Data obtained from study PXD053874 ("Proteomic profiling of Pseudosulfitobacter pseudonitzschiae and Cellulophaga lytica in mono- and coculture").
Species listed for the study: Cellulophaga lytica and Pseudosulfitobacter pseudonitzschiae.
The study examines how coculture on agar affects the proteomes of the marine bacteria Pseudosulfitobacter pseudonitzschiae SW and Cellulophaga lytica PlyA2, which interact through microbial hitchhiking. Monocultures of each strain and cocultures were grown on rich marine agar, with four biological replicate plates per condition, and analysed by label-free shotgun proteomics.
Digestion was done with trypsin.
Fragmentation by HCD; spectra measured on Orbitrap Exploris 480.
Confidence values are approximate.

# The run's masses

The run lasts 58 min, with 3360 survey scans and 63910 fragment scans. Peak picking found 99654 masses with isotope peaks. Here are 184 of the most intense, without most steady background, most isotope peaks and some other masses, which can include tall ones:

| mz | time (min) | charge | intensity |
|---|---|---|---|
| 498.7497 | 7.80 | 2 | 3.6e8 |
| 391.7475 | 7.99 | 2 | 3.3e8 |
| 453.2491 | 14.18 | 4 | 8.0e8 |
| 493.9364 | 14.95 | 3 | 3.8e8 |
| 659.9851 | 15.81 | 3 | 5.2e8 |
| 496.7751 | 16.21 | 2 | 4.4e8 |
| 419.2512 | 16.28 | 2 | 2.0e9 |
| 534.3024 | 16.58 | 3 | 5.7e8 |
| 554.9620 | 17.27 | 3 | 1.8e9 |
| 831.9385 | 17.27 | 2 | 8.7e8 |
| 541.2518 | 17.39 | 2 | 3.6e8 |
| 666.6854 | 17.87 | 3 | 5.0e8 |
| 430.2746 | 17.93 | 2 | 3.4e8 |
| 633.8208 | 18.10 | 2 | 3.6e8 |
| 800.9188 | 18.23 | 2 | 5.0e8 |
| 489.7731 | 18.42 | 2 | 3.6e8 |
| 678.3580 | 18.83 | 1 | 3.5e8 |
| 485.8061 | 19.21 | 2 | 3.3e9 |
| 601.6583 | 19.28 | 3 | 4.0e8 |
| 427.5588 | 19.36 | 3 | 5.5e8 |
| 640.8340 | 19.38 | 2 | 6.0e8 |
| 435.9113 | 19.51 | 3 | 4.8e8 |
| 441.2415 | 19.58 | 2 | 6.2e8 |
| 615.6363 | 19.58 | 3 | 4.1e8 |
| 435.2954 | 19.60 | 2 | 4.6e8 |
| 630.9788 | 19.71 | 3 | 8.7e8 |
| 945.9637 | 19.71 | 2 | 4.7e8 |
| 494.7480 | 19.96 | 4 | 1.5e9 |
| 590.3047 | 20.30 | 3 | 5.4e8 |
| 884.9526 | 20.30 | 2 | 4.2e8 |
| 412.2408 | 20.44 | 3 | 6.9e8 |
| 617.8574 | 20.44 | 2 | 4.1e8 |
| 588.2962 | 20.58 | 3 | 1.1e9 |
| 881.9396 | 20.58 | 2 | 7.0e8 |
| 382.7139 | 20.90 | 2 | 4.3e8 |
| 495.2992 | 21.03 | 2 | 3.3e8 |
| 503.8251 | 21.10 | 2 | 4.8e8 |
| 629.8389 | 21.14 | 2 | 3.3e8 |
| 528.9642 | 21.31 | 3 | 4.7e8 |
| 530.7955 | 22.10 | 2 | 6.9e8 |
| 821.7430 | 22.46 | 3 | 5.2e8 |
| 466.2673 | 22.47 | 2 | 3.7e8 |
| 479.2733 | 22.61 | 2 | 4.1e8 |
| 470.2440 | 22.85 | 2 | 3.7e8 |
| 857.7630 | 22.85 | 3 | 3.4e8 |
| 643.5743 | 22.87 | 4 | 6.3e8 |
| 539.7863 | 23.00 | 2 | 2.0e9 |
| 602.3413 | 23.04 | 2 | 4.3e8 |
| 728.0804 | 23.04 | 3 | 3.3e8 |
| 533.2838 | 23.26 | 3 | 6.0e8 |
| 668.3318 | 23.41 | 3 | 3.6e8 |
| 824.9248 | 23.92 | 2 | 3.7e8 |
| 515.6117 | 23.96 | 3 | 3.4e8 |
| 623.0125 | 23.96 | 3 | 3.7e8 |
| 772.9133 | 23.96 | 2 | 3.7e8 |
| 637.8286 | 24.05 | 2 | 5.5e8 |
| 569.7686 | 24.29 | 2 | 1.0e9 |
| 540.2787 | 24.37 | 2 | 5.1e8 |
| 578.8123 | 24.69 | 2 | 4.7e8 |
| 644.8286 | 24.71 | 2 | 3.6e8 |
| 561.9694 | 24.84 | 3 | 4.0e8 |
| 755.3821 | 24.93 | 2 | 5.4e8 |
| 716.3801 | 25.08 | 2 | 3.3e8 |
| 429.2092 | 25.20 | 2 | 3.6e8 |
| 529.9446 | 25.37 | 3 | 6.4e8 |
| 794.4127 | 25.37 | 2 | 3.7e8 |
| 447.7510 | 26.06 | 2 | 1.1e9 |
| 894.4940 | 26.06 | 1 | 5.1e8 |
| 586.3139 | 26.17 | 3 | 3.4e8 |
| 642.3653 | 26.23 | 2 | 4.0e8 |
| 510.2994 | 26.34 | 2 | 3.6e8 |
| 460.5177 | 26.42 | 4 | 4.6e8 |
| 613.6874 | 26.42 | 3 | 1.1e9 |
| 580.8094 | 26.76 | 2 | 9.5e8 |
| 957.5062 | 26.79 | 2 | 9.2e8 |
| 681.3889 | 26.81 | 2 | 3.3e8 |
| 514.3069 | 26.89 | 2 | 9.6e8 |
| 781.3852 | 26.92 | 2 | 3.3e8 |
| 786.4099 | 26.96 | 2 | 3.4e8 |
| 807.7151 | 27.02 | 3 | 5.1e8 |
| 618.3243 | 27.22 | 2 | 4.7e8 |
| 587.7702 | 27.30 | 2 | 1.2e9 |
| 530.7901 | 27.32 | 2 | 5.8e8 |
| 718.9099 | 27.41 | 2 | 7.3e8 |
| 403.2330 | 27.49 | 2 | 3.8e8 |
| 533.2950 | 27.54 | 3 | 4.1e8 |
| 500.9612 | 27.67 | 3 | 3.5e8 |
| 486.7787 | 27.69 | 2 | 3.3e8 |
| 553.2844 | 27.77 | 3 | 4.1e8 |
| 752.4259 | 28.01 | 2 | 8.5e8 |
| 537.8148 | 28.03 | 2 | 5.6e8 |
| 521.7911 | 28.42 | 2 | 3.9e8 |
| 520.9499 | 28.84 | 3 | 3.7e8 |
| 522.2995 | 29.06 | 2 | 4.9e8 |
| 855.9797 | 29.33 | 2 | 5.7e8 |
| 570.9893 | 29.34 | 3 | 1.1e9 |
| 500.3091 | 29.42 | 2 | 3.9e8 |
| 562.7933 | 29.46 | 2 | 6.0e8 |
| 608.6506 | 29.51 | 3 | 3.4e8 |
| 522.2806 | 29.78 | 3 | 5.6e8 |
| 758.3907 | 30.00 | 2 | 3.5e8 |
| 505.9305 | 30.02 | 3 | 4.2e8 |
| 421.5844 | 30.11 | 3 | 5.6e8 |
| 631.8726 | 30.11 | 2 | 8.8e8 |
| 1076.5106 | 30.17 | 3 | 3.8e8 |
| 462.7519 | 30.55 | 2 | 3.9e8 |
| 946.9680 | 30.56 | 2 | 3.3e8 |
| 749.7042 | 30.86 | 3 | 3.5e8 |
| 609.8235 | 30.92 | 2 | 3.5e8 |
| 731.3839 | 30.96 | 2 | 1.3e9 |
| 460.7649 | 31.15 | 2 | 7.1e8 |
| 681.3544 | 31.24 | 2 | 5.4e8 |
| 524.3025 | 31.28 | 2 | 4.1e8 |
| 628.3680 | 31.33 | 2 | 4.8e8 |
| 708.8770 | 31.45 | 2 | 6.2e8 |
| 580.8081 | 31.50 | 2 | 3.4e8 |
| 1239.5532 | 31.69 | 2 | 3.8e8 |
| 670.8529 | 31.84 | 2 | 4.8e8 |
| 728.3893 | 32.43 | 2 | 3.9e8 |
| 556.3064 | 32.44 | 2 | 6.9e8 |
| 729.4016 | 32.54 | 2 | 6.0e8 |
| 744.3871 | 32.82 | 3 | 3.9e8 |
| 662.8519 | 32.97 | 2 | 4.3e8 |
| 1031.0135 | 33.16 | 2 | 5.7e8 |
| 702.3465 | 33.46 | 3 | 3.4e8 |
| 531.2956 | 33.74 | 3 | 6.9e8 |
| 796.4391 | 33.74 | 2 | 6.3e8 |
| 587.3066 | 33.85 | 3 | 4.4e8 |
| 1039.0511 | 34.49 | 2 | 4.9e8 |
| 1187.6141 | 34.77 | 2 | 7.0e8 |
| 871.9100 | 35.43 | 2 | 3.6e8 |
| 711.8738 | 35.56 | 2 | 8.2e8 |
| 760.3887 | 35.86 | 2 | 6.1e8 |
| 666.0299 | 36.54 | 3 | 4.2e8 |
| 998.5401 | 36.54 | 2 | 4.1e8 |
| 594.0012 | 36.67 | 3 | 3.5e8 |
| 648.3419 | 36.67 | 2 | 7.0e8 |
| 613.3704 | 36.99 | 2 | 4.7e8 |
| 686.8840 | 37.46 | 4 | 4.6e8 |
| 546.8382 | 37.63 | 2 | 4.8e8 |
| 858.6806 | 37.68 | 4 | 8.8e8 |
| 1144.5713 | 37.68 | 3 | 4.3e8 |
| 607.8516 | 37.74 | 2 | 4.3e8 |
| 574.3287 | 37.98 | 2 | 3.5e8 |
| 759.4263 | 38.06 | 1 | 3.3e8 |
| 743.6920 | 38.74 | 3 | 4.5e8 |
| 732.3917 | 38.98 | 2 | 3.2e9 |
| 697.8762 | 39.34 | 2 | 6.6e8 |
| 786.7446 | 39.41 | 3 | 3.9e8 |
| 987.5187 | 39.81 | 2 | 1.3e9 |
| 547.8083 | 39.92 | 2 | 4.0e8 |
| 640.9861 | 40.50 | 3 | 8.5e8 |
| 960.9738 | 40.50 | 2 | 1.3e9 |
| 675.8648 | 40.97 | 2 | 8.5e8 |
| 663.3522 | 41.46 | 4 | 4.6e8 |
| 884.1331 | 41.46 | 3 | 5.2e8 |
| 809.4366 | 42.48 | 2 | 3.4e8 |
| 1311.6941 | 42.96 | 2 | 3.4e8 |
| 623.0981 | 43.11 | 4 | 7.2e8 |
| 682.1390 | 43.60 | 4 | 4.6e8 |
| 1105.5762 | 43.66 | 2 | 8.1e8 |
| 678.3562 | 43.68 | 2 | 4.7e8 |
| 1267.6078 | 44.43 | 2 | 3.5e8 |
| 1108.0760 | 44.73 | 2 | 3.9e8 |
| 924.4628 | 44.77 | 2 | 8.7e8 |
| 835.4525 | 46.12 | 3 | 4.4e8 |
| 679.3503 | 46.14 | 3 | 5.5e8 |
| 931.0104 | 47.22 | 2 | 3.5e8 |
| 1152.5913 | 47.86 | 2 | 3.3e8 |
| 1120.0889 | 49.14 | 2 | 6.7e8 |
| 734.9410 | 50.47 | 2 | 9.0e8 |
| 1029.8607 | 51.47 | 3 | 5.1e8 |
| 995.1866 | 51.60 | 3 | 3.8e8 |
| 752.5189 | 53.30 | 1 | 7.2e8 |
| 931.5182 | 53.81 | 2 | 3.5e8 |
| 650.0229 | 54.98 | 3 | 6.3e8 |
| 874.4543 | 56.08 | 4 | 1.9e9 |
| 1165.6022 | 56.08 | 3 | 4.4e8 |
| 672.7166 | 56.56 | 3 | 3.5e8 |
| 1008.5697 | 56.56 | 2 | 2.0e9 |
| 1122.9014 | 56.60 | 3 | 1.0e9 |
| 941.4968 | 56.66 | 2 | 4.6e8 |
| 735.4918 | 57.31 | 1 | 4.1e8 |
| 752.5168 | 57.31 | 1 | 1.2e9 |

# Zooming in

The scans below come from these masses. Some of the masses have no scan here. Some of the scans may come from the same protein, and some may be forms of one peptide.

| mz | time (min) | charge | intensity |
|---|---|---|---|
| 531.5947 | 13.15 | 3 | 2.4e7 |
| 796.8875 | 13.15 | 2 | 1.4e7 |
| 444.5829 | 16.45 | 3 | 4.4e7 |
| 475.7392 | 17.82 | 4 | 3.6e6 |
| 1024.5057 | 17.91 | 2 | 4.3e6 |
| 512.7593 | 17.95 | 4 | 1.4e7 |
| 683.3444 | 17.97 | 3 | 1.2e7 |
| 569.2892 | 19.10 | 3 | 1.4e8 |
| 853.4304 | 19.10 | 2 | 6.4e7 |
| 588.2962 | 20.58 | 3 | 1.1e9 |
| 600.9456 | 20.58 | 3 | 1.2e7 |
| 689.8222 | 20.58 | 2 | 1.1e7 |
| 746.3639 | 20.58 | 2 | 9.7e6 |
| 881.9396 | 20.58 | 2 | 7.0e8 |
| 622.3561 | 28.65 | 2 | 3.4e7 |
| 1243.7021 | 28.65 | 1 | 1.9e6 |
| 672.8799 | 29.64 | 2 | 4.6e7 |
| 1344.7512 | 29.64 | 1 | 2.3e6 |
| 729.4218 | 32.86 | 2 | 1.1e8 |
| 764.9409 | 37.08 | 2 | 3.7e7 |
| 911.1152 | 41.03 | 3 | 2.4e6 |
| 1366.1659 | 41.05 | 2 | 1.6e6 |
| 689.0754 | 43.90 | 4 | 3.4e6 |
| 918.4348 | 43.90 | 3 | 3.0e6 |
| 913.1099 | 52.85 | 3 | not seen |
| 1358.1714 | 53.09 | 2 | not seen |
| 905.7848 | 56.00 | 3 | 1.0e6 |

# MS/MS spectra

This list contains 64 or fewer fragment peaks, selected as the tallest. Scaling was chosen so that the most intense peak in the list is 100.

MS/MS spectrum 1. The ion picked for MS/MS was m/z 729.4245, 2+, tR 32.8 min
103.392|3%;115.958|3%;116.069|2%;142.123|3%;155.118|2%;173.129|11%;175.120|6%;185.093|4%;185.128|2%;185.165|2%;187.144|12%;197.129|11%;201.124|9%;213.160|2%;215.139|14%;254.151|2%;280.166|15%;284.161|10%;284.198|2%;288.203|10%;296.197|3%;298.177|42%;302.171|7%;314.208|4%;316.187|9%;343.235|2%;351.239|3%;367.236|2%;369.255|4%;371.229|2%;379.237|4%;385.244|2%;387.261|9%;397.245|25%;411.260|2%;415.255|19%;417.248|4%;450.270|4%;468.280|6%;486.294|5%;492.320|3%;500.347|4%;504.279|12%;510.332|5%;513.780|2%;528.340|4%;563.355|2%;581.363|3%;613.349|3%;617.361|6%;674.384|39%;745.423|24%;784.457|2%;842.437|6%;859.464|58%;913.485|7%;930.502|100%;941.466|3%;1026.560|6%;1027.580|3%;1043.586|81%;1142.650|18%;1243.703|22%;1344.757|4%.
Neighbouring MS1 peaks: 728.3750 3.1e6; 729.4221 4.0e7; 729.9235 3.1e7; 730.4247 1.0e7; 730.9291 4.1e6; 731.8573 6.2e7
Ions assigned: 175.120 y1, 288.203 y2, 417.248 y3, 504.279 y4, 617.361 y5, 674.384 y6, 745.423 y7, 859.464 y8, 930.502 y9, 1043.586 y10, 1142.650 y11, 1243.703 y12, 1344.757 y13, 215.139 b2, 316.187 b3, 415.255 b4, 528.340 b5, 784.457 b8, 842.437 y8-NH3, 1026.560 y10-NH3, 513.780 y10-NH3 2+, 613.349 y12-H2O 2+, 197.129 b2-H2O, 298.177 b3-H2O, 397.245 b4-H2O, 510.332 b5-H2O, 581.363 b6-H2O, 187.144 a2, 387.261 a4, 500.347 a5, 173.129 int. TV-CO, 185.128 int. LA, 185.165 int. VL-CO, 201.124 int. TV, 213.160 int. VL, 284.161 int. TTV-H2O, 284.198 int. VLA, 296.197 int. TVL-H2O, 302.171 int. TTV, 314.208 int. TVL, 385.244 int. TVLA
Possible identities:
#1 ITTVLANAGLSELR (confident)

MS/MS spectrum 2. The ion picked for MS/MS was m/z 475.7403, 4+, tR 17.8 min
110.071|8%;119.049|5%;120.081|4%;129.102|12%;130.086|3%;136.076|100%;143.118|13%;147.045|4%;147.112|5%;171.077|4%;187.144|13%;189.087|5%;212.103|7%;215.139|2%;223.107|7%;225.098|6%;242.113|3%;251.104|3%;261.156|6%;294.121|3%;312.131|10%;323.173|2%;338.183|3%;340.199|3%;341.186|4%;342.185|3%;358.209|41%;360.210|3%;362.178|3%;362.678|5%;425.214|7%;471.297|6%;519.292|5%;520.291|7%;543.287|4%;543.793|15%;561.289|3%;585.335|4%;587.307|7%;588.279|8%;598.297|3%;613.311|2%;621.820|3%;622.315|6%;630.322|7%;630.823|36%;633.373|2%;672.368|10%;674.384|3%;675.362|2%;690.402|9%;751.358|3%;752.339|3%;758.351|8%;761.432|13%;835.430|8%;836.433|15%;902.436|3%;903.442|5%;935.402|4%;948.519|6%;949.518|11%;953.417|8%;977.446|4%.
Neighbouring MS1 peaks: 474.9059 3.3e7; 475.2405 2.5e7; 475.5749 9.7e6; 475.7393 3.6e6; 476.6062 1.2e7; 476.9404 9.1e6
Ions assigned: -
Possible identities: no reliable match

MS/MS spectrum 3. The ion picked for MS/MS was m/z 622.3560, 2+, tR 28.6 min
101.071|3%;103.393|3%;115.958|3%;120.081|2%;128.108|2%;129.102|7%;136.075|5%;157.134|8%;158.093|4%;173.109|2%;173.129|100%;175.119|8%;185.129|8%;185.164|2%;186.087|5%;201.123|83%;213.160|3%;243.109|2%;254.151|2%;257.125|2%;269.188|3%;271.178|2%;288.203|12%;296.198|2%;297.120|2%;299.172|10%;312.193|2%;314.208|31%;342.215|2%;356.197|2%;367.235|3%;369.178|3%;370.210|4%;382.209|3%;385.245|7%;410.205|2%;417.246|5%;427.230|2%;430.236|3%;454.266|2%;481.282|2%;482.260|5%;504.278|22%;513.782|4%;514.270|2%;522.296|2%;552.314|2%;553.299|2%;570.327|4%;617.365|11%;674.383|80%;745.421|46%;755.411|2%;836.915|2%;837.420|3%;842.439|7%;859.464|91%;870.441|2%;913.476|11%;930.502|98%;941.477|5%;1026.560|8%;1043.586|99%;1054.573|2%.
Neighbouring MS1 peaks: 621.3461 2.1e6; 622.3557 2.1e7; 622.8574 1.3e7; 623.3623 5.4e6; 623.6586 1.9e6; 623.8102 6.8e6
Against scan 1, this peptide measures about 214.14 Da lighter. The peaks in common include scan 1's y3, y4, y5, y6, y7, y8, y9 and y10. Moved by the same mass: that scan's b4 to 201.123 (b2 here), b5 to 314.208 (b3 here), b8 to 570.327 (b6 here).
Ions assigned: 175.119 y1, 288.203 y2, 417.246 y3, 504.278 y4, 617.365 y5, 674.383 y6, 745.421 y7, 859.464 y8, 430.236 y8 2+, 930.502 y9, 1043.586 y10, 522.296 y10 2+, 201.123 b2, 314.208 b3, 385.245 b4, 570.327 b6, 158.093 y1-NH3, 271.178 y2-NH3, 842.439 y8-NH3, 913.476 y9-NH3, 1026.560 y10-NH3, 513.782 y10-NH3 2+, 296.198 b3-H2O, 367.235 b4-H2O, 481.282 b5-H2O, 482.260 b5-NH3, 552.314 b6-H2O, 553.299 b6-NH3, 173.129 a2, 157.134 int. LA-CO, 185.129 int. LA, 185.164 int. VL-CO, 186.087 int. AN, 213.160 int. VL, 243.109 int. NAG, 257.125 int. ANA, 299.172 int. LAN, 370.210 int. LANA
Possible identities:
#1 TVLANAGLSELR (confident)

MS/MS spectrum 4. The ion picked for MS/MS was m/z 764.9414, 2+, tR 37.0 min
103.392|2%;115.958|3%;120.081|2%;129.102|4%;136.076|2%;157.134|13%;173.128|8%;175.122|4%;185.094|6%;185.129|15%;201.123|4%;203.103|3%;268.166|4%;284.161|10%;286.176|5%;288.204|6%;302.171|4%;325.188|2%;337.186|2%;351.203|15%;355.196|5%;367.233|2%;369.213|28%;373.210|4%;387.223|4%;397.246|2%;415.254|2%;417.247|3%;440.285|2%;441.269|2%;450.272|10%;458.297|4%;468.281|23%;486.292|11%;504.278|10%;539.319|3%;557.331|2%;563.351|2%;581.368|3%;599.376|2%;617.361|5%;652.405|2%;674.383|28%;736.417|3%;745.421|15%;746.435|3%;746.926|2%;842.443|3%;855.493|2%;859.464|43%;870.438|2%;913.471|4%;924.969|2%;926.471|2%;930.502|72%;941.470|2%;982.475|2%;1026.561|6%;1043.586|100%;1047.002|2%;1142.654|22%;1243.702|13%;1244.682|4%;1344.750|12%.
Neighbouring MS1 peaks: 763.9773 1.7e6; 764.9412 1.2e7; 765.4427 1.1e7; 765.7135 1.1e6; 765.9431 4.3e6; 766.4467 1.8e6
Relative to scan 1, this peptide measures about 71.03 Da heavier. The peaks in common include scan 1's y6, y7, y8, y9, y10, y11, y12 and y13. Shifted by that mass: scan 1's b2 to 286.176 (b3 here), b3 to 387.223 (b4 here), b4 to 486.292 (b5 here), b5 to 599.376 (b6 here), b8 to 855.493 (b9 here).
Ions assigned: 175.122 y1, 288.204 y2, 417.247 y3, 504.278 y4, 617.361 y5, 674.383 y6, 745.421 y7, 373.210 y7 2+, 859.464 y8, 930.502 y9, 1043.586 y10, 1142.654 y11, 1243.702 y12, 1344.750 y13, 185.129 b2, 286.176 b3, 387.223 b4, 486.292 b5, 599.376 b6, 855.493 b9, 842.443 y8-NH3, 913.471 y9-NH3, 1026.561 y10-NH3, 268.166 b3-H2O, 369.213 b4-H2O, 468.281 b5-H2O, 581.368 b6-H2O, 652.405 b7-H2O, 157.134 a2, 458.297 a5, 173.128 int. TV-CO, 185.094 int. TT-H2O, 201.123 int. TV, 203.103 int. TT, 284.161 int. TTV-H2O, 302.171 int. TTV, 415.254 int. ITTV
Possible identities:
#1 AITTVLANAGLSELR (confident)

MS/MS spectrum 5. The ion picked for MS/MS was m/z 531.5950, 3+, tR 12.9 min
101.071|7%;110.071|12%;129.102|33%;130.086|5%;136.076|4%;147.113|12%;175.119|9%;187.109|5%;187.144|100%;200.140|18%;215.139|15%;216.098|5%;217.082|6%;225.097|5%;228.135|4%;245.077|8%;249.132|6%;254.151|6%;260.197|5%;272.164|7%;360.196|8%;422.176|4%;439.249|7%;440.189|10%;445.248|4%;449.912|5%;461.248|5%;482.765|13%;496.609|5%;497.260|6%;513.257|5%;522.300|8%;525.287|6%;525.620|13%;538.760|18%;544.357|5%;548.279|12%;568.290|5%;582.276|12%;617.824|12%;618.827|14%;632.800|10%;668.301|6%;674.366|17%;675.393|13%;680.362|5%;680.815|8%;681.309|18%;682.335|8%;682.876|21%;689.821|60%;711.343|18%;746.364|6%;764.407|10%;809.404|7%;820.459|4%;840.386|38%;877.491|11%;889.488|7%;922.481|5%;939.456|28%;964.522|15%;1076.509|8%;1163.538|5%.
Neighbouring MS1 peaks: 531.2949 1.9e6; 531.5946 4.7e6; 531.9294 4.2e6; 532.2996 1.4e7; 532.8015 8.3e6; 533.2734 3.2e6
Ions assigned: 175.119 y1, 360.196 y3, 461.248 y4, 548.279 y5, 711.343 y6, 840.386 y7, 939.456 y8, 1076.509 y9, 538.760 y9 2+, 1163.538 y10, 582.276 y10 2+, 632.800 y11 2+, 689.821 y12 2+, 746.364 y13 2+, 215.139 b2, 680.815 y12-H2O 2+, 681.309 y12-NH3 2+, 187.144 a2, 200.140 int. IN-CO, 216.098 int. NT, 225.097 int. SH, 228.135 int. IN, 440.189 int. NTSH, 110.071 imm. H, 136.076 imm. Y
Possible identities:
#1 TINTSHVEYSTANR (confident)

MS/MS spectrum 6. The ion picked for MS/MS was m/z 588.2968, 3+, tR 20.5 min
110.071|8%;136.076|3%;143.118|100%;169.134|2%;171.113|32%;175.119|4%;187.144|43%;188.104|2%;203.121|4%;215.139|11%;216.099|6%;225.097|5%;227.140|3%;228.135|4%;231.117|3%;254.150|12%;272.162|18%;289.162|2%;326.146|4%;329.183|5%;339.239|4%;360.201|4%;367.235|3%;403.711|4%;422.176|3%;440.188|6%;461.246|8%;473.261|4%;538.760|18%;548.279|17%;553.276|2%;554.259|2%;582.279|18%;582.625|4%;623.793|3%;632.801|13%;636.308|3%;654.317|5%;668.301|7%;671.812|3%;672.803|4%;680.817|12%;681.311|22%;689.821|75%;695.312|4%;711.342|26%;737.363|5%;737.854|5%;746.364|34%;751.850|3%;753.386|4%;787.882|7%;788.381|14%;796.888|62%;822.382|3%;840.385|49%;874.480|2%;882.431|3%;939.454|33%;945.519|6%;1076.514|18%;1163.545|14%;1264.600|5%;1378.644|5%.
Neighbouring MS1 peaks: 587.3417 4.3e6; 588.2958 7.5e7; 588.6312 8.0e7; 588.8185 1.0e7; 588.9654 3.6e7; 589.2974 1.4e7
Against scan 5, the neutral mass is about 170.11 Da heavier. Recurring here: scan 5's y8, y9, y9 2+, y10, y10 2+, y11 2+, y12 2+ and y13 2+.
Ions assigned: 175.119 y1, 289.162 y2, 360.201 y3, 461.246 y4, 548.279 y5, 711.342 y6, 840.385 y7, 939.454 y8, 1076.514 y9, 538.760 y9 2+, 1163.545 y10, 582.279 y10 2+, 1264.600 y11, 632.801 y11 2+, 1378.644 y12, 689.821 y12 2+, 746.364 y13 2+, 796.888 y14 2+, 171.113 b2, 272.162 b3, 822.382 y7-H2O, 623.793 y11-H2O 2+, 680.817 y12-H2O 2+, 681.311 y12-NH3 2+, 737.363 y13-H2O 2+, 787.882 y14-H2O 2+, 788.381 y14-NH3 2+, 254.150 b3-H2O, 367.235 b4-H2O, 403.711 b8-H2O 2+, 143.118 a2, 582.625 precursor-NH3 3+, 187.144 int. IT-CO, 188.104 int. NT-CO, 215.139 int. IT, 216.099 int. NT, 225.097 int. SH, 228.135 int. IN, 326.146 int. TSH, 329.183 int. TIN, 440.188 int. NTSH, 110.071 imm. H, 136.076 imm. Y
Possible identities:
#1 GITINTSHVEYSTANR (confident)

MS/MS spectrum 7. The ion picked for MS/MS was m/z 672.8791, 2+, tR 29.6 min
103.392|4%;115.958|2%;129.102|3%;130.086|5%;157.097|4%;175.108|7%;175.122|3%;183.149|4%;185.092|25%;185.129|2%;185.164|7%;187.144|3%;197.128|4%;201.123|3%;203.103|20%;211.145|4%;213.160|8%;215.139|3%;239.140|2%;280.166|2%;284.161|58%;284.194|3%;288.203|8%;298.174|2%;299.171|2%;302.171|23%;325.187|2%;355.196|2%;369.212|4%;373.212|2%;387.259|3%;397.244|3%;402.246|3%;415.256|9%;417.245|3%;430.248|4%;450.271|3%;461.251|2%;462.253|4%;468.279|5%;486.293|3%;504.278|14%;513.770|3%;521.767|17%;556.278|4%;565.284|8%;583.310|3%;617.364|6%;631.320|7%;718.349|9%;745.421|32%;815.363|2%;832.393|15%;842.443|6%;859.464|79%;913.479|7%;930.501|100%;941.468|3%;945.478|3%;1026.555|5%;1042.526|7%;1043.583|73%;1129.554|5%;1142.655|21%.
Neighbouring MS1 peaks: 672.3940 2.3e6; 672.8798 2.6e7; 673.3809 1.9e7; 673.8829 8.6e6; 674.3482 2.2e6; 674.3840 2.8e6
Relative to scan 3, the neutral mass is about 101.05 Da heavier. Shared peaks include that scan's y2, y3, y4, y5, y7, y8, y9 and y10. Shifted by that mass: scan 3's b2 to 302.171 (b3 here), b3 to 415.256 (b4 here), b4 to 486.293 (b5 here).
Ions assigned: 175.122 y1, 288.203 y2, 417.245 y3, 504.278 y4, 617.364 y5, 745.421 y7, 373.212 y7 2+, 859.464 y8, 930.501 y9, 1043.583 y10, 1142.655 y11, 203.103 b2, 302.171 b3, 415.256 b4, 486.293 b5, 842.443 y8-NH3, 913.479 y9-NH3, 1026.555 y10-NH3, 185.092 b2-H2O, 284.161 b3-H2O, 397.244 b4-H2O, 468.279 b5-H2O, 583.310 b6-NH3, 175.108 a2, 387.259 a4, 185.129 int. LA, 185.164 int. VL-CO, 201.123 int. TV, 213.160 int. VL, 284.194 int. VLA, 299.171 int. LAN
Possible identities:
#1 TTVLANAGLSELR (confident)

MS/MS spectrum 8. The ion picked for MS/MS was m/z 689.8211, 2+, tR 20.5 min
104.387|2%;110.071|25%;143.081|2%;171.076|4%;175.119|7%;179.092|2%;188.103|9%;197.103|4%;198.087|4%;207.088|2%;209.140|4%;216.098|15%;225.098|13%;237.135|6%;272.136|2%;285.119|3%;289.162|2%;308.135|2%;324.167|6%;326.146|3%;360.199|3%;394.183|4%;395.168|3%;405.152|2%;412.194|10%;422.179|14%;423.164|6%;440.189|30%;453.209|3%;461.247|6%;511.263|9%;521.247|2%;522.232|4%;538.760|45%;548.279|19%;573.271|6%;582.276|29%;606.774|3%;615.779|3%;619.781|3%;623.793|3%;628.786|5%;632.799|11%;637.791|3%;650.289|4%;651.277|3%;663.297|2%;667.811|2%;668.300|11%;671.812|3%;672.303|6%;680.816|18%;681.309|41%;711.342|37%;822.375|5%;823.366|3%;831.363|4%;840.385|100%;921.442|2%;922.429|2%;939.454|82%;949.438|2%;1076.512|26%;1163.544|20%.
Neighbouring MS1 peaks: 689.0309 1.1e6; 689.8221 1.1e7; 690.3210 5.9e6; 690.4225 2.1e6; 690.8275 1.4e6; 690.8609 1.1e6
Against scan 5, this peptide measures about 214.14 Da lighter. The peaks in common include scan 5's y6, y7, y8, y9, y9 2+, y10, y10 2+ and y11 2+.
Ions assigned: 175.119 y1, 289.162 y2, 360.199 y3, 461.247 y4, 548.279 y5, 711.342 y6, 840.385 y7, 939.454 y8, 1076.512 y9, 538.760 y9 2+, 1163.544 y10, 582.276 y10 2+, 632.799 y11 2+, 216.098 b2, 440.189 b4, 668.300 b6, 831.363 b7, 272.136 y2-NH3, 822.375 y7-H2O, 823.366 y7-NH3, 921.442 y8-H2O, 922.429 y8-NH3, 573.271 y10-H2O 2+, 623.793 y11-H2O 2+, 198.087 b2-H2O, 285.119 b3-H2O, 422.179 b4-H2O, 423.164 b4-NH3, 521.247 b5-H2O, 522.232 b5-NH3, 650.289 b6-H2O, 651.277 b6-NH3, 188.103 a2, 412.194 a4, 680.816 precursor-H2O 2+, 681.309 precursor-NH3 2+, 197.103 int. SH-CO, 207.088 int. SH-H2O, 209.140 int. HV-CO, 225.098 int. SH, 237.135 int. HV, 308.135 int. TSH-H2O, 324.167 int. SHV, 326.146 int. TSH, 453.209 int. SHVE, 110.071 imm. H
Possible identities:
#1 NTSHVEYSTANR (confident)

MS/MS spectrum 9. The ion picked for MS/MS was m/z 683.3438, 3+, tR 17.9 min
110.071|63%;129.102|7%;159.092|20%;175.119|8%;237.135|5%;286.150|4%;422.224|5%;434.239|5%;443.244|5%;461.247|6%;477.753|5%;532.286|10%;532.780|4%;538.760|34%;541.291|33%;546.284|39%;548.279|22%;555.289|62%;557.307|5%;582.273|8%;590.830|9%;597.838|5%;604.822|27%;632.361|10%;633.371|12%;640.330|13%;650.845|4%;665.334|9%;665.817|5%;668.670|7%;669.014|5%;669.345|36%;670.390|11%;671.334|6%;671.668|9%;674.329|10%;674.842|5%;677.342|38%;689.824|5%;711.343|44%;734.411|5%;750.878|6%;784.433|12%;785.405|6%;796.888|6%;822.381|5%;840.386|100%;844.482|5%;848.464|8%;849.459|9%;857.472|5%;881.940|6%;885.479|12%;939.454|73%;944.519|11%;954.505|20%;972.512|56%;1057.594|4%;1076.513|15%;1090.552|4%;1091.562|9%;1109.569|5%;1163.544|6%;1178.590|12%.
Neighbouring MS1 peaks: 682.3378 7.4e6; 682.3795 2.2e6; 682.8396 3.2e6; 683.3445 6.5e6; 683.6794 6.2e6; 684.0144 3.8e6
Against scan 6, this peptide measures about 285.14 Da heavier. Shared peaks include that scan's y7, y8, y9, y9 2+, y10, y10 2+, y12 2+ and y14 2+. Moved by the same mass: that scan's b3 to 557.307 (b5 here).
Ions assigned: 175.119 y1, 461.247 y4, 548.279 y5, 711.343 y6, 840.386 y7, 939.454 y8, 1076.513 y9, 538.760 y9 2+, 1163.544 y10, 582.273 y10 2+, 689.824 y12 2+, 796.888 y14 2+, 881.940 y16 2+, 640.330 y17 3+, 286.150 b2, 557.307 b5, 670.390 b6, 784.433 b7, 885.479 b8, 443.244 b8 2+, 972.512 b9, 1109.569 b10, 555.289 b10 2+, 604.822 b11 2+, 669.345 b12 2+, 750.878 b13 2+, 822.381 y7-H2O, 434.239 b8-H2O 2+, 954.505 b9-H2O, 477.753 b9-H2O 2+, 1091.562 b10-H2O, 546.284 b10-H2O 2+, 944.519 a9, 677.342 precursor-H2O 3+, 237.135 int. HV, 110.071 imm. H
Possible identities:
#1 ERGITINTSHVEYSTANR (confident)

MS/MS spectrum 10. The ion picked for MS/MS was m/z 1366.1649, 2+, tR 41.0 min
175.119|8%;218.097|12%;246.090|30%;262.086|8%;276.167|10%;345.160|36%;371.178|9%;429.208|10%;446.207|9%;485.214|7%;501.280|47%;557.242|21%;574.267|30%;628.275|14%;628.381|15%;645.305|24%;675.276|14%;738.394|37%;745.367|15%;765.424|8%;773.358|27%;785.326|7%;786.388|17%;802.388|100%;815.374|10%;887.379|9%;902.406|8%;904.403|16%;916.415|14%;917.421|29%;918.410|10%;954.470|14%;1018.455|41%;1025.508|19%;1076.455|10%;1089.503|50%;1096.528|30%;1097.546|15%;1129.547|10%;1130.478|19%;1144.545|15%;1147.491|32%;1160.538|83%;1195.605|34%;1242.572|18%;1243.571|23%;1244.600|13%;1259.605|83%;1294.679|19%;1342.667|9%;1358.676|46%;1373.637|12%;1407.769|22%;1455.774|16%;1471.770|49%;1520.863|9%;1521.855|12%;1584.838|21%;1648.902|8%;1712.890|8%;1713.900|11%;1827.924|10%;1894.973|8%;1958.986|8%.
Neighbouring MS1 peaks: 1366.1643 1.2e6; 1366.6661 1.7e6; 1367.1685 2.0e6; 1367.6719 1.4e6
Ions assigned: 175.119 y1, 276.167 y2, 501.280 y4, 745.367 y6, 802.388 y7, 917.421 y8, 1018.455 y9, 1089.503 y10, 1160.538 y11, 1259.605 y12, 1358.676 y13, 1471.770 y14, 1584.838 y15, 1712.890 y17, 1827.924 y18, 1958.986 y19, 246.090 b2, 345.160 b3, 446.207 b4, 574.267 b6, 645.305 b7, 773.358 b8, 904.403 b9, 1076.455 b11, 1147.491 b12, 738.394 y7-CH4SO, 954.470 y9-CH4SO, 1025.508 y10-CH4SO, 1195.605 y12-CH4SO, 1294.679 y13-CH4SO, 1407.769 y14-CH4SO, 1648.902 y17-CH4SO, 1894.973 y19-CH4SO, 485.214 b5-H2O, 557.242 b6-NH3, 628.275 b7-NH3, 887.379 b9-NH3, 1242.572 b13-H2O, 218.097 a2, 1243.571 b13-H2O M+1, 1713.900 y17 M+1
Possible identities:
#1 NMVTGAAQMDGAILVVAATDGPM(ox)PQTR (confident)

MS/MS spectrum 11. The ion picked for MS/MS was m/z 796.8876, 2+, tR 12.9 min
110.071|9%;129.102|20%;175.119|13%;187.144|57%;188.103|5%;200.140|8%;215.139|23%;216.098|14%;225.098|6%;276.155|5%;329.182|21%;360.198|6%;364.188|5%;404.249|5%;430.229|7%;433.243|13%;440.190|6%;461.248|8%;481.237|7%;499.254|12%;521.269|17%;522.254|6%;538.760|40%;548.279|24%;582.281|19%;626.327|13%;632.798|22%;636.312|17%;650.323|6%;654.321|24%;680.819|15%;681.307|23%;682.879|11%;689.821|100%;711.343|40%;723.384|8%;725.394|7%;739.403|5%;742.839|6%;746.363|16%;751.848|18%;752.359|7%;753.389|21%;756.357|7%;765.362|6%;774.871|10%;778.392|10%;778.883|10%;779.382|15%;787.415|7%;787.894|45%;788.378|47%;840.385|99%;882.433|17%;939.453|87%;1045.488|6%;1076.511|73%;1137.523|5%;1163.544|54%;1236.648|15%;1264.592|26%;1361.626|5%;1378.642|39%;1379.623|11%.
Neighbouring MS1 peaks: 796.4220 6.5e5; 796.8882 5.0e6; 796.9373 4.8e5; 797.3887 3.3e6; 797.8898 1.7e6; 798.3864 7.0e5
The same neutral mass as scan 5, in a different charge state and at about the same time. Shared peaks include that scan's y8, y9, y9 2+, y10, y10 2+, y11 2+, y12 2+ and y13 2+.
Ions assigned: 175.119 y1, 360.198 y3, 461.248 y4, 548.279 y5, 711.343 y6, 840.385 y7, 939.453 y8, 1076.511 y9, 538.760 y9 2+, 1163.544 y10, 582.281 y10 2+, 1264.592 y11, 632.798 y11 2+, 1378.642 y12, 689.821 y12 2+, 746.363 y13 2+, 215.139 b2, 329.182 b3, 430.229 b4, 654.321 b6, 753.389 b7, 882.433 b8, 1045.488 b9, 680.819 y12-H2O 2+, 681.307 y12-NH3 2+, 499.254 b5-H2O, 636.312 b6-H2O, 187.144 a2, 626.327 a6, 725.394 a7, 788.378 precursor-NH3 2+, 188.103 int. NT-CO, 216.098 int. NT, 225.098 int. SH, 440.190 int. NTSH, 110.071 imm. H
Possible identities:
#1 TINTSHVEYSTANR (confident)

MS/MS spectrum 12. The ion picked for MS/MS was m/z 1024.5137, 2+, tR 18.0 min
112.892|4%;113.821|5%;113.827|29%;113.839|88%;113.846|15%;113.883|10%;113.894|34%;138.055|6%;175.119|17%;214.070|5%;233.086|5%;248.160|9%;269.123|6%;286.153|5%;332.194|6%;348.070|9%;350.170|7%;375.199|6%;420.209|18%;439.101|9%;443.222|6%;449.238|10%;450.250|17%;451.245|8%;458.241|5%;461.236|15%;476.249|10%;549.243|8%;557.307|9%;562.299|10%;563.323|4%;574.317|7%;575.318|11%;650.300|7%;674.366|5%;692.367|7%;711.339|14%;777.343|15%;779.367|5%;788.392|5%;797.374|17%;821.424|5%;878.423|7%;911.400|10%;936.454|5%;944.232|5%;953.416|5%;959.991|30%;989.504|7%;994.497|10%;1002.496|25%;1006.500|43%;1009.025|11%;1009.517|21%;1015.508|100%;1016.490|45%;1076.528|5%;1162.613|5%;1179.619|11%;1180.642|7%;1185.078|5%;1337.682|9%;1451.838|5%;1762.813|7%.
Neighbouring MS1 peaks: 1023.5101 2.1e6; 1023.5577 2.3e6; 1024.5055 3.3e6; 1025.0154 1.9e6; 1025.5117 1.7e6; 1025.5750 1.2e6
The same neutral mass as scan 9, at another charge and at about the same time. Recurring here: that scan's b2, b5, y1, y6 and y9.
Ions assigned: 175.119 y1, 711.339 y6, 1076.528 y9, 959.991 y17 2+, 286.153 b2, 557.307 b5, 1337.682 b12, 269.123 b2-NH3, 1015.508 precursor-H2O 2+
Possible identities:
#1 ERGITINTSHVEYSTANR (probable)

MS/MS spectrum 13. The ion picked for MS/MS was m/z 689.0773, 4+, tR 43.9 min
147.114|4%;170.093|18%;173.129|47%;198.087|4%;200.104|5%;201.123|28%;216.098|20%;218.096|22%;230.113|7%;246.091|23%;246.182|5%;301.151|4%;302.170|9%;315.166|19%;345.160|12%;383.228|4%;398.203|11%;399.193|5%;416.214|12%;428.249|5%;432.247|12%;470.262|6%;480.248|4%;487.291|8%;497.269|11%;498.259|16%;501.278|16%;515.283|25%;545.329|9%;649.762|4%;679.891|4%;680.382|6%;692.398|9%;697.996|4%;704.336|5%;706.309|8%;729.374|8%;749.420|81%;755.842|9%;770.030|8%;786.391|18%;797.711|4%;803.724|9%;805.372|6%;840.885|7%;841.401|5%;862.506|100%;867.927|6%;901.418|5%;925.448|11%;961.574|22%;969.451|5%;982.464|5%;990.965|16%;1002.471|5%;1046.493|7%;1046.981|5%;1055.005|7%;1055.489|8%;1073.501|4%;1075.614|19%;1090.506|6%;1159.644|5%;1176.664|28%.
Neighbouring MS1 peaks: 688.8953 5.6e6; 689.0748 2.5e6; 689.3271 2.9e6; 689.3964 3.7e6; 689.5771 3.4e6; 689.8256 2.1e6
Ions assigned: 501.278 y4, 729.374 y6, 786.391 y7, 901.418 y8, 1002.471 y9, 1073.501 y10, 925.448 y18 2+, 990.965 y19 2+, 1055.005 y20 2+, 1090.506 y21 2+, 246.091 b2, 345.160 b3, 1055.489 y10-H2O, 982.464 y19-NH3 2+, 1046.493 y20-NH3 2+, 218.096 a2, 200.104 int. GAA, 230.113 int. TGA, 301.151 int. TGAA
Possible identities:
#1 NMVTGAAQMDGAILVVAATDGPMPQTR + a potassium ion in place of a proton (+37.956 Da) (site open) (possible)

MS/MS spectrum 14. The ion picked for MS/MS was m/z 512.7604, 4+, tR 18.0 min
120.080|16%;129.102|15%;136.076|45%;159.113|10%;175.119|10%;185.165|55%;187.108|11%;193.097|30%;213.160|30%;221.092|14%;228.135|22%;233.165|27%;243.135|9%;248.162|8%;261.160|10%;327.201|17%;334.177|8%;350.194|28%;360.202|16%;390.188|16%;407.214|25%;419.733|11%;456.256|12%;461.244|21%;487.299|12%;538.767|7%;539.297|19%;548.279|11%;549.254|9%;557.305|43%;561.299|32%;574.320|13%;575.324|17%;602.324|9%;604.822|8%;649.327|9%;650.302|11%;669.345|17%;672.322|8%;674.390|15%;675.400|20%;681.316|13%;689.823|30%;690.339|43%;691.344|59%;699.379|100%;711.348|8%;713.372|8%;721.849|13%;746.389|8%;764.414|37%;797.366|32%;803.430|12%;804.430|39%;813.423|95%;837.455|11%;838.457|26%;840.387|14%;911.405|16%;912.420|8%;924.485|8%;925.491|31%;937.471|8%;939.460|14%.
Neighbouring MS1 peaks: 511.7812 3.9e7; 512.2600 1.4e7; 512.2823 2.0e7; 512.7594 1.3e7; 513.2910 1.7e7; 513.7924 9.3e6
The same neutral mass as scan 12, at another charge and at about the same time. Recurring here: that scan's b5, y1 and y6.
Ions assigned: 175.119 y1, 360.202 y3, 461.244 y4, 548.279 y5, 711.348 y6, 840.387 y7, 939.460 y8, 538.767 y9 2+, 689.823 y12 2+, 456.256 b4, 557.305 b5, 604.822 b11 2+, 669.345 b12 2+, 937.471 b17 2+, 681.316 y12-NH3 2+, 539.297 b5-H2O, 136.076 imm. Y
Possible identities:
#1 ERGITINTSHVEYSTANR (confident)
Probable second peptide in the scan: GYIESEVAR, charge 2, m/z 512.26; its peaks: 221.092 b2, 334.177 b3, 561.299 y5, 690.339 y6, 803.430 y7

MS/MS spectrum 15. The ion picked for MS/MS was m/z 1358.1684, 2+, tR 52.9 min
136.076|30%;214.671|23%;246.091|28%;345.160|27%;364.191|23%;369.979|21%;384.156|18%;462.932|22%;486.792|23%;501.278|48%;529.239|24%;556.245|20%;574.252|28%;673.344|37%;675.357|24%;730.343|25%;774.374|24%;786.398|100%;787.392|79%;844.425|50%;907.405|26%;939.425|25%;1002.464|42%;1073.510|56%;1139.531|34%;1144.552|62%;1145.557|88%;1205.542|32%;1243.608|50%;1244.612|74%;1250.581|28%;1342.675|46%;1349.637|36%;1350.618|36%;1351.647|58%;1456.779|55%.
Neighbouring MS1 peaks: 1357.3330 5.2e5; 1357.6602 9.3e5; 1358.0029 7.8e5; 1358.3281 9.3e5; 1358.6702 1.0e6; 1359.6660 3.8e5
Relative to scan 10, the neutral mass is about 15.99 Da lighter. The peaks in common include that scan's b2, b3 and y4. Shifted by that mass: that scan's y7 to 786.398, y9 to 1002.464, y10 to 1073.510, y11 to 1144.552, y12 to 1243.608.
Ions assigned: 501.278 y4, 786.398 y7, 1002.464 y9, 1073.510 y10, 1144.552 y11, 1243.608 y12, 1342.675 y13, 246.091 b2, 345.160 b3, 556.245 b6-H2O, 1349.637 precursor-NH3 2+, 1145.557 y11 M+1, 1244.612 y12 M+1
Possible identities:
#1 NMVTGAAQMDGAILVVAATDGPMPQTR (probable)

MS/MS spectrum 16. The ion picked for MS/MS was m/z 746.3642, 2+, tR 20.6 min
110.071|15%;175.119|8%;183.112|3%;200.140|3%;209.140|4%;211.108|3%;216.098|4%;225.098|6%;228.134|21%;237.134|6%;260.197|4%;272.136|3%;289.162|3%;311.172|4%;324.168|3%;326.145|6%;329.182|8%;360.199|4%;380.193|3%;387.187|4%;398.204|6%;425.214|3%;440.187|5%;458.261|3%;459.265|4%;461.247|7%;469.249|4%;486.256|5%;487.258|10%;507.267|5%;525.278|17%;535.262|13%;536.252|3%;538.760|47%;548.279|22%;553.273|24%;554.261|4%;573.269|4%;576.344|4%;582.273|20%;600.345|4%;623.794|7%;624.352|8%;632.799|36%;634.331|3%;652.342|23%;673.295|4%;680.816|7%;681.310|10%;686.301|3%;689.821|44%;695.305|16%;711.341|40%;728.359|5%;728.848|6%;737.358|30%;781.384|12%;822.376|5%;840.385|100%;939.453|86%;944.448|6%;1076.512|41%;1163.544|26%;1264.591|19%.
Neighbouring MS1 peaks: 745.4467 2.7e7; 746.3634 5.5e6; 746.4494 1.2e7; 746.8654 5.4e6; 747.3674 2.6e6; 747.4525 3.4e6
Compared with scan 11, the neutral mass is about 101.05 Da lighter. Shared peaks include that scan's y8, y9, y9 2+, y10, y10 2+, y11, y11 2+ and y12 2+. Shifted by that mass: that scan's b3 to 228.134 (b2 here), b4 to 329.182 (b3 here), b6 to 553.273 (b5 here), b7 to 652.342 (b6 here), b8 to 781.384 (b7 here).
Ions assigned: 175.119 y1, 289.162 y2, 360.199 y3, 461.247 y4, 548.279 y5, 711.341 y6, 840.385 y7, 939.453 y8, 1076.512 y9, 538.760 y9 2+, 1163.544 y10, 582.273 y10 2+, 1264.591 y11, 632.799 y11 2+, 689.821 y12 2+, 228.134 b2, 329.182 b3, 553.273 b5, 652.342 b6, 781.384 b7, 944.448 b8, 272.136 y2-NH3, 822.376 y7-H2O, 573.269 y10-H2O 2+, 623.794 y11-H2O 2+, 680.816 y12-H2O 2+, 681.310 y12-NH3 2+, 211.108 b2-NH3, 311.172 b3-H2O, 398.204 b4-H2O, 535.262 b5-H2O, 634.331 b6-H2O, 200.140 a2, 525.278 a5, 737.358 precursor-H2O 2+, 209.140 int. HV-CO, 216.098 int. NT, 225.098 int. SH, 237.134 int. HV, 324.168 int. SHV, 326.145 int. TSH, 425.214 int. TSHV, 440.187 int. NTSH, 110.071 imm. H
Possible identities:
#1 INTSHVEYSTANR (confident)

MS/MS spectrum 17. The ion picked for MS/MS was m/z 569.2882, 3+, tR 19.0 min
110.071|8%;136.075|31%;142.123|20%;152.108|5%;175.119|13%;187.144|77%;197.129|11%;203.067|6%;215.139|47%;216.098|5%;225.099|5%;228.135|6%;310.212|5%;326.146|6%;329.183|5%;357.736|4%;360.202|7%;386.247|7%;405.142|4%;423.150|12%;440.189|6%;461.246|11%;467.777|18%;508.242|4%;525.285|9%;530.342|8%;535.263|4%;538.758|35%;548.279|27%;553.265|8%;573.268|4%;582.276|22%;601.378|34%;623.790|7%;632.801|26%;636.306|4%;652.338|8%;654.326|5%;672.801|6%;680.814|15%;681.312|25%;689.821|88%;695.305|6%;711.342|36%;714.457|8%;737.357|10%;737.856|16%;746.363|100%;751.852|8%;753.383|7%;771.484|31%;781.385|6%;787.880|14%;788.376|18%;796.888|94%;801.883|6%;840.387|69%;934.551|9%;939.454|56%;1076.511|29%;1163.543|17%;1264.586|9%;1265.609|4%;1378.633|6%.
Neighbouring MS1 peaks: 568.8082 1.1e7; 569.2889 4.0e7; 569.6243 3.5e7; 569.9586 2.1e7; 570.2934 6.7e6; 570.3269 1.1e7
Against scan 6, the neutral mass is about 57.03 Da lighter. The peaks in common include scan 6's y10, y10 2+, y11, y11 2+, y12, y12 2+, y13 2+ and y14 2+. Moved by the same mass: scan 6's b3 to 215.139 (b2 here).
Ions assigned: 175.119 y1, 360.202 y3, 461.246 y4, 548.279 y5, 711.342 y6, 840.387 y7, 939.454 y8, 1076.511 y9, 538.758 y9 2+, 1163.543 y10, 582.276 y10 2+, 1264.586 y11, 632.801 y11 2+, 1378.633 y12, 689.821 y12 2+, 746.363 y13 2+, 796.888 y14 2+, 215.139 b2, 573.268 y10-H2O 2+, 623.790 y11-H2O 2+, 680.814 y12-H2O 2+, 681.312 y12-NH3 2+, 737.357 y13-H2O 2+, 737.856 y13-NH3 2+, 787.880 y14-H2O 2+, 788.376 y14-NH3 2+, 197.129 b2-H2O, 310.212 b3-H2O, 187.144 a2, 216.098 int. NT, 225.099 int. SH, 228.135 int. IN, 326.146 int. TSH, 329.183 int. TIN, 440.189 int. NTSH, 110.071 imm. H, 136.075 imm. Y
Possible identities:
#1 ITINTSHVEYSTANR (confident)

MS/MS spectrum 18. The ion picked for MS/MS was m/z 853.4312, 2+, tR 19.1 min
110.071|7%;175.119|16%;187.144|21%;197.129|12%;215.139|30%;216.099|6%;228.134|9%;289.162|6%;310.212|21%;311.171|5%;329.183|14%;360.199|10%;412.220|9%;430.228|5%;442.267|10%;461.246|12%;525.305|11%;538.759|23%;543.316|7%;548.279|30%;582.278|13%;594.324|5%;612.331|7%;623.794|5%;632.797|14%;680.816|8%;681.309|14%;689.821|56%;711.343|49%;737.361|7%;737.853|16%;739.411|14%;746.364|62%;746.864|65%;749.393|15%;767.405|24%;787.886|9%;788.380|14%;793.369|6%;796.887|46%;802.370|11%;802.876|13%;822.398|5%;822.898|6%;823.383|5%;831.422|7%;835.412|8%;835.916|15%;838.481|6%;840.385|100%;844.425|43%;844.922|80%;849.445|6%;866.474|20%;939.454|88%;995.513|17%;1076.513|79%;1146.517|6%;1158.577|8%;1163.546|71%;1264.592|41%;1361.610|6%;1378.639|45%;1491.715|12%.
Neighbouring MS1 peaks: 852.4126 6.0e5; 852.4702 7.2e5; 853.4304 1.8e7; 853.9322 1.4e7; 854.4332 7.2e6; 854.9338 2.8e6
The same neutral mass as scan 17, in a different charge state and at about the same time. The peaks in common include scan 17's y10, y10 2+, y11, y11 2+, y12, y12 2+, y13 2+ and y14 2+.
Ions assigned: 175.119 y1, 289.162 y2, 360.199 y3, 461.246 y4, 548.279 y5, 711.343 y6, 840.385 y7, 939.454 y8, 1076.513 y9, 538.759 y9 2+, 1163.546 y10, 582.278 y10 2+, 1264.592 y11, 632.797 y11 2+, 1378.639 y12, 689.821 y12 2+, 1491.715 y13, 746.364 y13 2+, 796.887 y14 2+, 215.139 b2, 442.267 b4, 543.316 b5, 767.405 b7, 866.474 b8, 995.513 b9, 1158.577 b10, 1146.517 y10-NH3, 623.794 y11-H2O 2+, 1361.610 y12-NH3, 680.816 y12-H2O 2+, 681.309 y12-NH3 2+, 737.361 y13-H2O 2+, 737.853 y13-NH3 2+, 787.886 y14-H2O 2+, 788.380 y14-NH3 2+, 197.129 b2-H2O, 310.212 b3-H2O, 525.305 b5-H2O, 612.331 b6-H2O, 749.393 b7-H2O, 849.445 b8-NH3, 187.144 a2, 739.411 a7, 838.481 a8, 844.425 precursor-H2O 2+, 844.922 precursor-NH3 2+, 216.099 int. NT, 228.134 int. IN, 311.171 int. TIN-H2O, 329.183 int. TIN, 430.228 int. TINT, 110.071 imm. H, 746.864 y13 2+ M+1
Possible identities:
#1 ITINTSHVEYSTANR (confident)

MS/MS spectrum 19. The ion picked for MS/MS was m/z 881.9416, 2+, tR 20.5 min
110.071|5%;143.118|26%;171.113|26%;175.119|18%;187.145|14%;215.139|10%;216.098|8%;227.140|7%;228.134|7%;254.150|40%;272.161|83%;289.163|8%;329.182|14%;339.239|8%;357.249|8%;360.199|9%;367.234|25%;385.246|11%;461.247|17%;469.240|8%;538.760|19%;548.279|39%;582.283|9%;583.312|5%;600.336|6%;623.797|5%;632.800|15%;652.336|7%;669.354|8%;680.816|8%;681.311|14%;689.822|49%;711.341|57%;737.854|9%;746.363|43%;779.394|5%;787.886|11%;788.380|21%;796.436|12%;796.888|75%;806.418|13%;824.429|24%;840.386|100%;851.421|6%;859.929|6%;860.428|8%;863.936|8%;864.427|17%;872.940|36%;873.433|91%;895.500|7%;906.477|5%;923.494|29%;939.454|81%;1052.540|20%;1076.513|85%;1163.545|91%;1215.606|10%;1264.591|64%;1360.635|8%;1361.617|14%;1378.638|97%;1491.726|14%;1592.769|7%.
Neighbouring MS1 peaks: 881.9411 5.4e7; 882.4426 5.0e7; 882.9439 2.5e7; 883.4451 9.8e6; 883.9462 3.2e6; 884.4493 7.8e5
Same neutral mass as scan 6, at another charge and at about the same time. The peaks in common include scan 6's y9 2+, y10, y11, y11 2+, y12, y12 2+, y13 2+ and y14 2+.
Ions assigned: 175.119 y1, 289.163 y2, 360.199 y3, 461.247 y4, 548.279 y5, 711.341 y6, 840.386 y7, 939.454 y8, 1076.513 y9, 538.760 y9 2+, 1163.545 y10, 1264.591 y11, 632.800 y11 2+, 1378.638 y12, 689.822 y12 2+, 1491.726 y13, 746.363 y13 2+, 1592.769 y14, 796.888 y14 2+, 171.113 b2, 272.161 b3, 385.246 b4, 600.336 b6, 824.429 b8, 923.494 b9, 1052.540 b10, 1215.606 b11, 623.797 y11-H2O 2+, 1360.635 y12-H2O, 1361.617 y12-NH3, 680.816 y12-H2O 2+, 681.311 y12-NH3 2+, 787.886 y14-H2O 2+, 788.380 y14-NH3 2+, 254.150 b3-H2O, 367.234 b4-H2O, 583.312 b6-NH3, 669.354 b7-H2O, 806.418 b8-H2O, 906.477 b9-NH3, 143.118 a2, 357.249 a4, 796.436 a8, 895.500 a9, 872.940 precursor-H2O 2+, 873.433 precursor-NH3 2+, 187.145 int. IT-CO, 215.139 int. IT, 216.098 int. NT, 228.134 int. IN, 329.182 int. TIN, 110.071 imm. H
Possible identities:
#1 GITINTSHVEYSTANR (confident)

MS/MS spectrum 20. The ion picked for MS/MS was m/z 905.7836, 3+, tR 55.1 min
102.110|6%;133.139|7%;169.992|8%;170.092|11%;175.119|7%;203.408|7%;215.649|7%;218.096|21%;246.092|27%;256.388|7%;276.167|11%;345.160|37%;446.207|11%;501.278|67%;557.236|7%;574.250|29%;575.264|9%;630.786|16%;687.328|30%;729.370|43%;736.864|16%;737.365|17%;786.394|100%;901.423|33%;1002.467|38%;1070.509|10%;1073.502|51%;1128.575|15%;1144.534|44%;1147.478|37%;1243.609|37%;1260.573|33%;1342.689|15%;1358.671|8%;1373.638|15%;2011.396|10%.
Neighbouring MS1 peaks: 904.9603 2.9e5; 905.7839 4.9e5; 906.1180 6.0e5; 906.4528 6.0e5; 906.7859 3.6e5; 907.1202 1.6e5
The same neutral mass as scan 15, in a different charge state, but 2 min later. Shared peaks include scan 15's b3, y4, y7, y9, y10, y11, y12 and y13.
Ions assigned: 175.119 y1, 276.167 y2, 501.278 y4, 729.370 y6, 786.394 y7, 901.423 y8, 1002.467 y9, 1073.502 y10, 1144.534 y11, 1243.609 y12, 1342.689 y13, 246.092 b2, 345.160 b3, 446.207 b4, 1147.478 b12, 1260.573 b13, 557.236 b6-NH3, 218.096 a2
Possible identities:
#1 NMVTGAAQMDGAILVVAATDGPMPQTR (confident)

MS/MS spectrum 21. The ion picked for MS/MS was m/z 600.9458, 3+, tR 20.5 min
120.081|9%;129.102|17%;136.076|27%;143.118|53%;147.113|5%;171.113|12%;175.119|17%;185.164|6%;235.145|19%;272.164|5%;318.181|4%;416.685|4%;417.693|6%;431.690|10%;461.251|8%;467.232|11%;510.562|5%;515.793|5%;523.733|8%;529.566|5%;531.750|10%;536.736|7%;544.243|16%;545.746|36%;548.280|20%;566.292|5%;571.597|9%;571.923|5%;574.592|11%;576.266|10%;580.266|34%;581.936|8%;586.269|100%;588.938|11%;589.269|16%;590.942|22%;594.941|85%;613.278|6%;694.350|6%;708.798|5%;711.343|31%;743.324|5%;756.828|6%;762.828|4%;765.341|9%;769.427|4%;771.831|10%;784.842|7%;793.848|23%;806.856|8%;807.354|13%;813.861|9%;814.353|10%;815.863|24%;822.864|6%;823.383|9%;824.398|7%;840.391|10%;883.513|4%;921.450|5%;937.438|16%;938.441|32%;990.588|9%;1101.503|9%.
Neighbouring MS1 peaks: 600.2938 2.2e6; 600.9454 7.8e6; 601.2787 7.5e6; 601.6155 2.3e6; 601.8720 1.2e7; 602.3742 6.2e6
Ions assigned: -
Possible identities: no peptide assigned

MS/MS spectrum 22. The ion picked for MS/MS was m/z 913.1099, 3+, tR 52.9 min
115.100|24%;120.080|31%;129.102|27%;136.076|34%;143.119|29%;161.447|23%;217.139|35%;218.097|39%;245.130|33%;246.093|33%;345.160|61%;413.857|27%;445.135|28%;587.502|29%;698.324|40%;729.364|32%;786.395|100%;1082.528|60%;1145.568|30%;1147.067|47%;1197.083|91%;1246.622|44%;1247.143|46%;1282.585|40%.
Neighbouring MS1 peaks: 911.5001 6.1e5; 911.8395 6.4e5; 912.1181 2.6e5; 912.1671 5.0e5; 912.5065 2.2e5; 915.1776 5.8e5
Ions assigned: 729.364 y6, 786.395 y7, 1082.528 y21 2+, 1197.083 y24 2+, 1246.622 y25 2+, 246.093 b2, 345.160 b3, 218.097 a2
Possible identities:
#1 NMVTGAAQMDGAILVVAATDGPMPQTR and a sodium ion in place of a proton (+21.982 Da), position not fixed by the fragments (possible)

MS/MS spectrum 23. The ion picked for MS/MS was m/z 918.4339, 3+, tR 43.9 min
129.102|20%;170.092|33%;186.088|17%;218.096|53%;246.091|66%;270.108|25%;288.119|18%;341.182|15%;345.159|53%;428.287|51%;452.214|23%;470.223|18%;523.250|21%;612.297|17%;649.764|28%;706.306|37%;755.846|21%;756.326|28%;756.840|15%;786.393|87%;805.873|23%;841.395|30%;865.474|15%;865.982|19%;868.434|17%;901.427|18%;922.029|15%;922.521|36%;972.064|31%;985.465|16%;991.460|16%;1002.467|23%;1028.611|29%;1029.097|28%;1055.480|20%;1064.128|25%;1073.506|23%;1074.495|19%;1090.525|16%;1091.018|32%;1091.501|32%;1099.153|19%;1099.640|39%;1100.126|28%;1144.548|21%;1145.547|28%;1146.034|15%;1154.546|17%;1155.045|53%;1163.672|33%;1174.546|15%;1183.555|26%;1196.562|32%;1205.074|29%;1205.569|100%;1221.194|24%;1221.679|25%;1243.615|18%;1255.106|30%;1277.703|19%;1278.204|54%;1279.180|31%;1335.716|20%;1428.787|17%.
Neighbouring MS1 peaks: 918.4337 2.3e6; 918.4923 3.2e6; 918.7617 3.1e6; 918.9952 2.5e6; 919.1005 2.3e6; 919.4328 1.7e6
Ions assigned: 786.393 y7, 901.427 y8, 1002.467 y9, 1073.506 y10, 1144.548 y11, 1243.615 y12, 1090.525 y21 2+, 1154.546 y23 2+, 1205.074 y24 2+, 246.091 b2, 345.159 b3, 1145.547 y23-H2O 2+, 1146.034 y23-NH3 2+, 1196.562 y24-NH3 2+, 218.096 a2, 270.108 int. DGP, 288.119 int. ATD, 1091.018 y21 2+ M+1
Possible identities:
#1 NMVTGAAQMDGAILVVAATDGPMPQTR with a potassium ion in place of a proton (+37.956 Da) (unlocalised) (possible)

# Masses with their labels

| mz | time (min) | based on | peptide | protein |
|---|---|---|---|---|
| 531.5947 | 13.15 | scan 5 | TINTSHVEYSTANR | tuf |
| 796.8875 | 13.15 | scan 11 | TINTSHVEYSTANR | tuf |
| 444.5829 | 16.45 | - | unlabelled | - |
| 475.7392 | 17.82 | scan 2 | unlabelled | - |
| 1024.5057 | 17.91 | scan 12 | ERGITINTSHVEYSTANR | tuf |
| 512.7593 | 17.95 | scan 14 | ERGITINTSHVEYSTANR | tuf |
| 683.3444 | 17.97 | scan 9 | ERGITINTSHVEYSTANR | tuf |
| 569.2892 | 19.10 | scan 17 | ITINTSHVEYSTANR | tuf |
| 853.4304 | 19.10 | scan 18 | ITINTSHVEYSTANR | tuf |
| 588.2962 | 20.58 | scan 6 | GITINTSHVEYSTANR | tuf |
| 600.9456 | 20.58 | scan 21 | unlabelled | - |
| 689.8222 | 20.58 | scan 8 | NTSHVEYSTANR | tuf |
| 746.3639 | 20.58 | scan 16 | INTSHVEYSTANR | tuf |
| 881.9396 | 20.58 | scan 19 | GITINTSHVEYSTANR | tuf |
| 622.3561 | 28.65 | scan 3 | TVLANAGLSELR | tuf |
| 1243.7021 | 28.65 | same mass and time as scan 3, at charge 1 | TVLANAGLSELR | tuf |
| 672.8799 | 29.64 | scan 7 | TTVLANAGLSELR | tuf |
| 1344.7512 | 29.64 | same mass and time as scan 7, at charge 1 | TTVLANAGLSELR | tuf |
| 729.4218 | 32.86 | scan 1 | ITTVLANAGLSELR | tuf |
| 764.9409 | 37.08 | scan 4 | AITTVLANAGLSELR | tuf |
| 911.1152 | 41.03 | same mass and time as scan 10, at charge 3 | NMVTGAAQMDGAILVVAATDGPM(ox)PQTR | tuf |
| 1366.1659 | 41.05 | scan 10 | NMVTGAAQMDGAILVVAATDGPM(ox)PQTR | tuf |
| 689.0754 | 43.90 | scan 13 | NMVTGAAQMDGAILVVAATDGPMPQTR, carrying a potassium ion in place of a proton (+37.956 Da) at an undetermined site (only a guess) | tuf, if the peptide is right |
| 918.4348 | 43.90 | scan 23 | NMVTGAAQMDGAILVVAATDGPMPQTR plus a potassium ion in place of a proton (+37.956 Da), site not determined (only a guess) | tuf, if the peptide is right |
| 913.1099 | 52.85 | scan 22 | NMVTGAAQMDGAILVVAATDGPMPQTR with a sodium ion in place of a proton (+21.982 Da) (unlocalised) (only a guess) | tuf, if the peptide is right |
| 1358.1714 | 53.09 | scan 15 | NMVTGAAQMDGAILVVAATDGPMPQTR | tuf |
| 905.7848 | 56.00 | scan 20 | NMVTGAAQMDGAILVVAATDGPMPQTR | tuf |

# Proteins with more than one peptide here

- Scans 1, 3, 4, 5, 6, 7, 8, 9, 10, 11, 12, 14, 15, 16, 17, 18, 19 and 20: 11 peptides of Elongation factor Tu (tuf, F0RA37). These scans cover residues 31-45, 58-75 and 91-117 of its 395 residues. Scans 13, 22 and 23 may belong here too.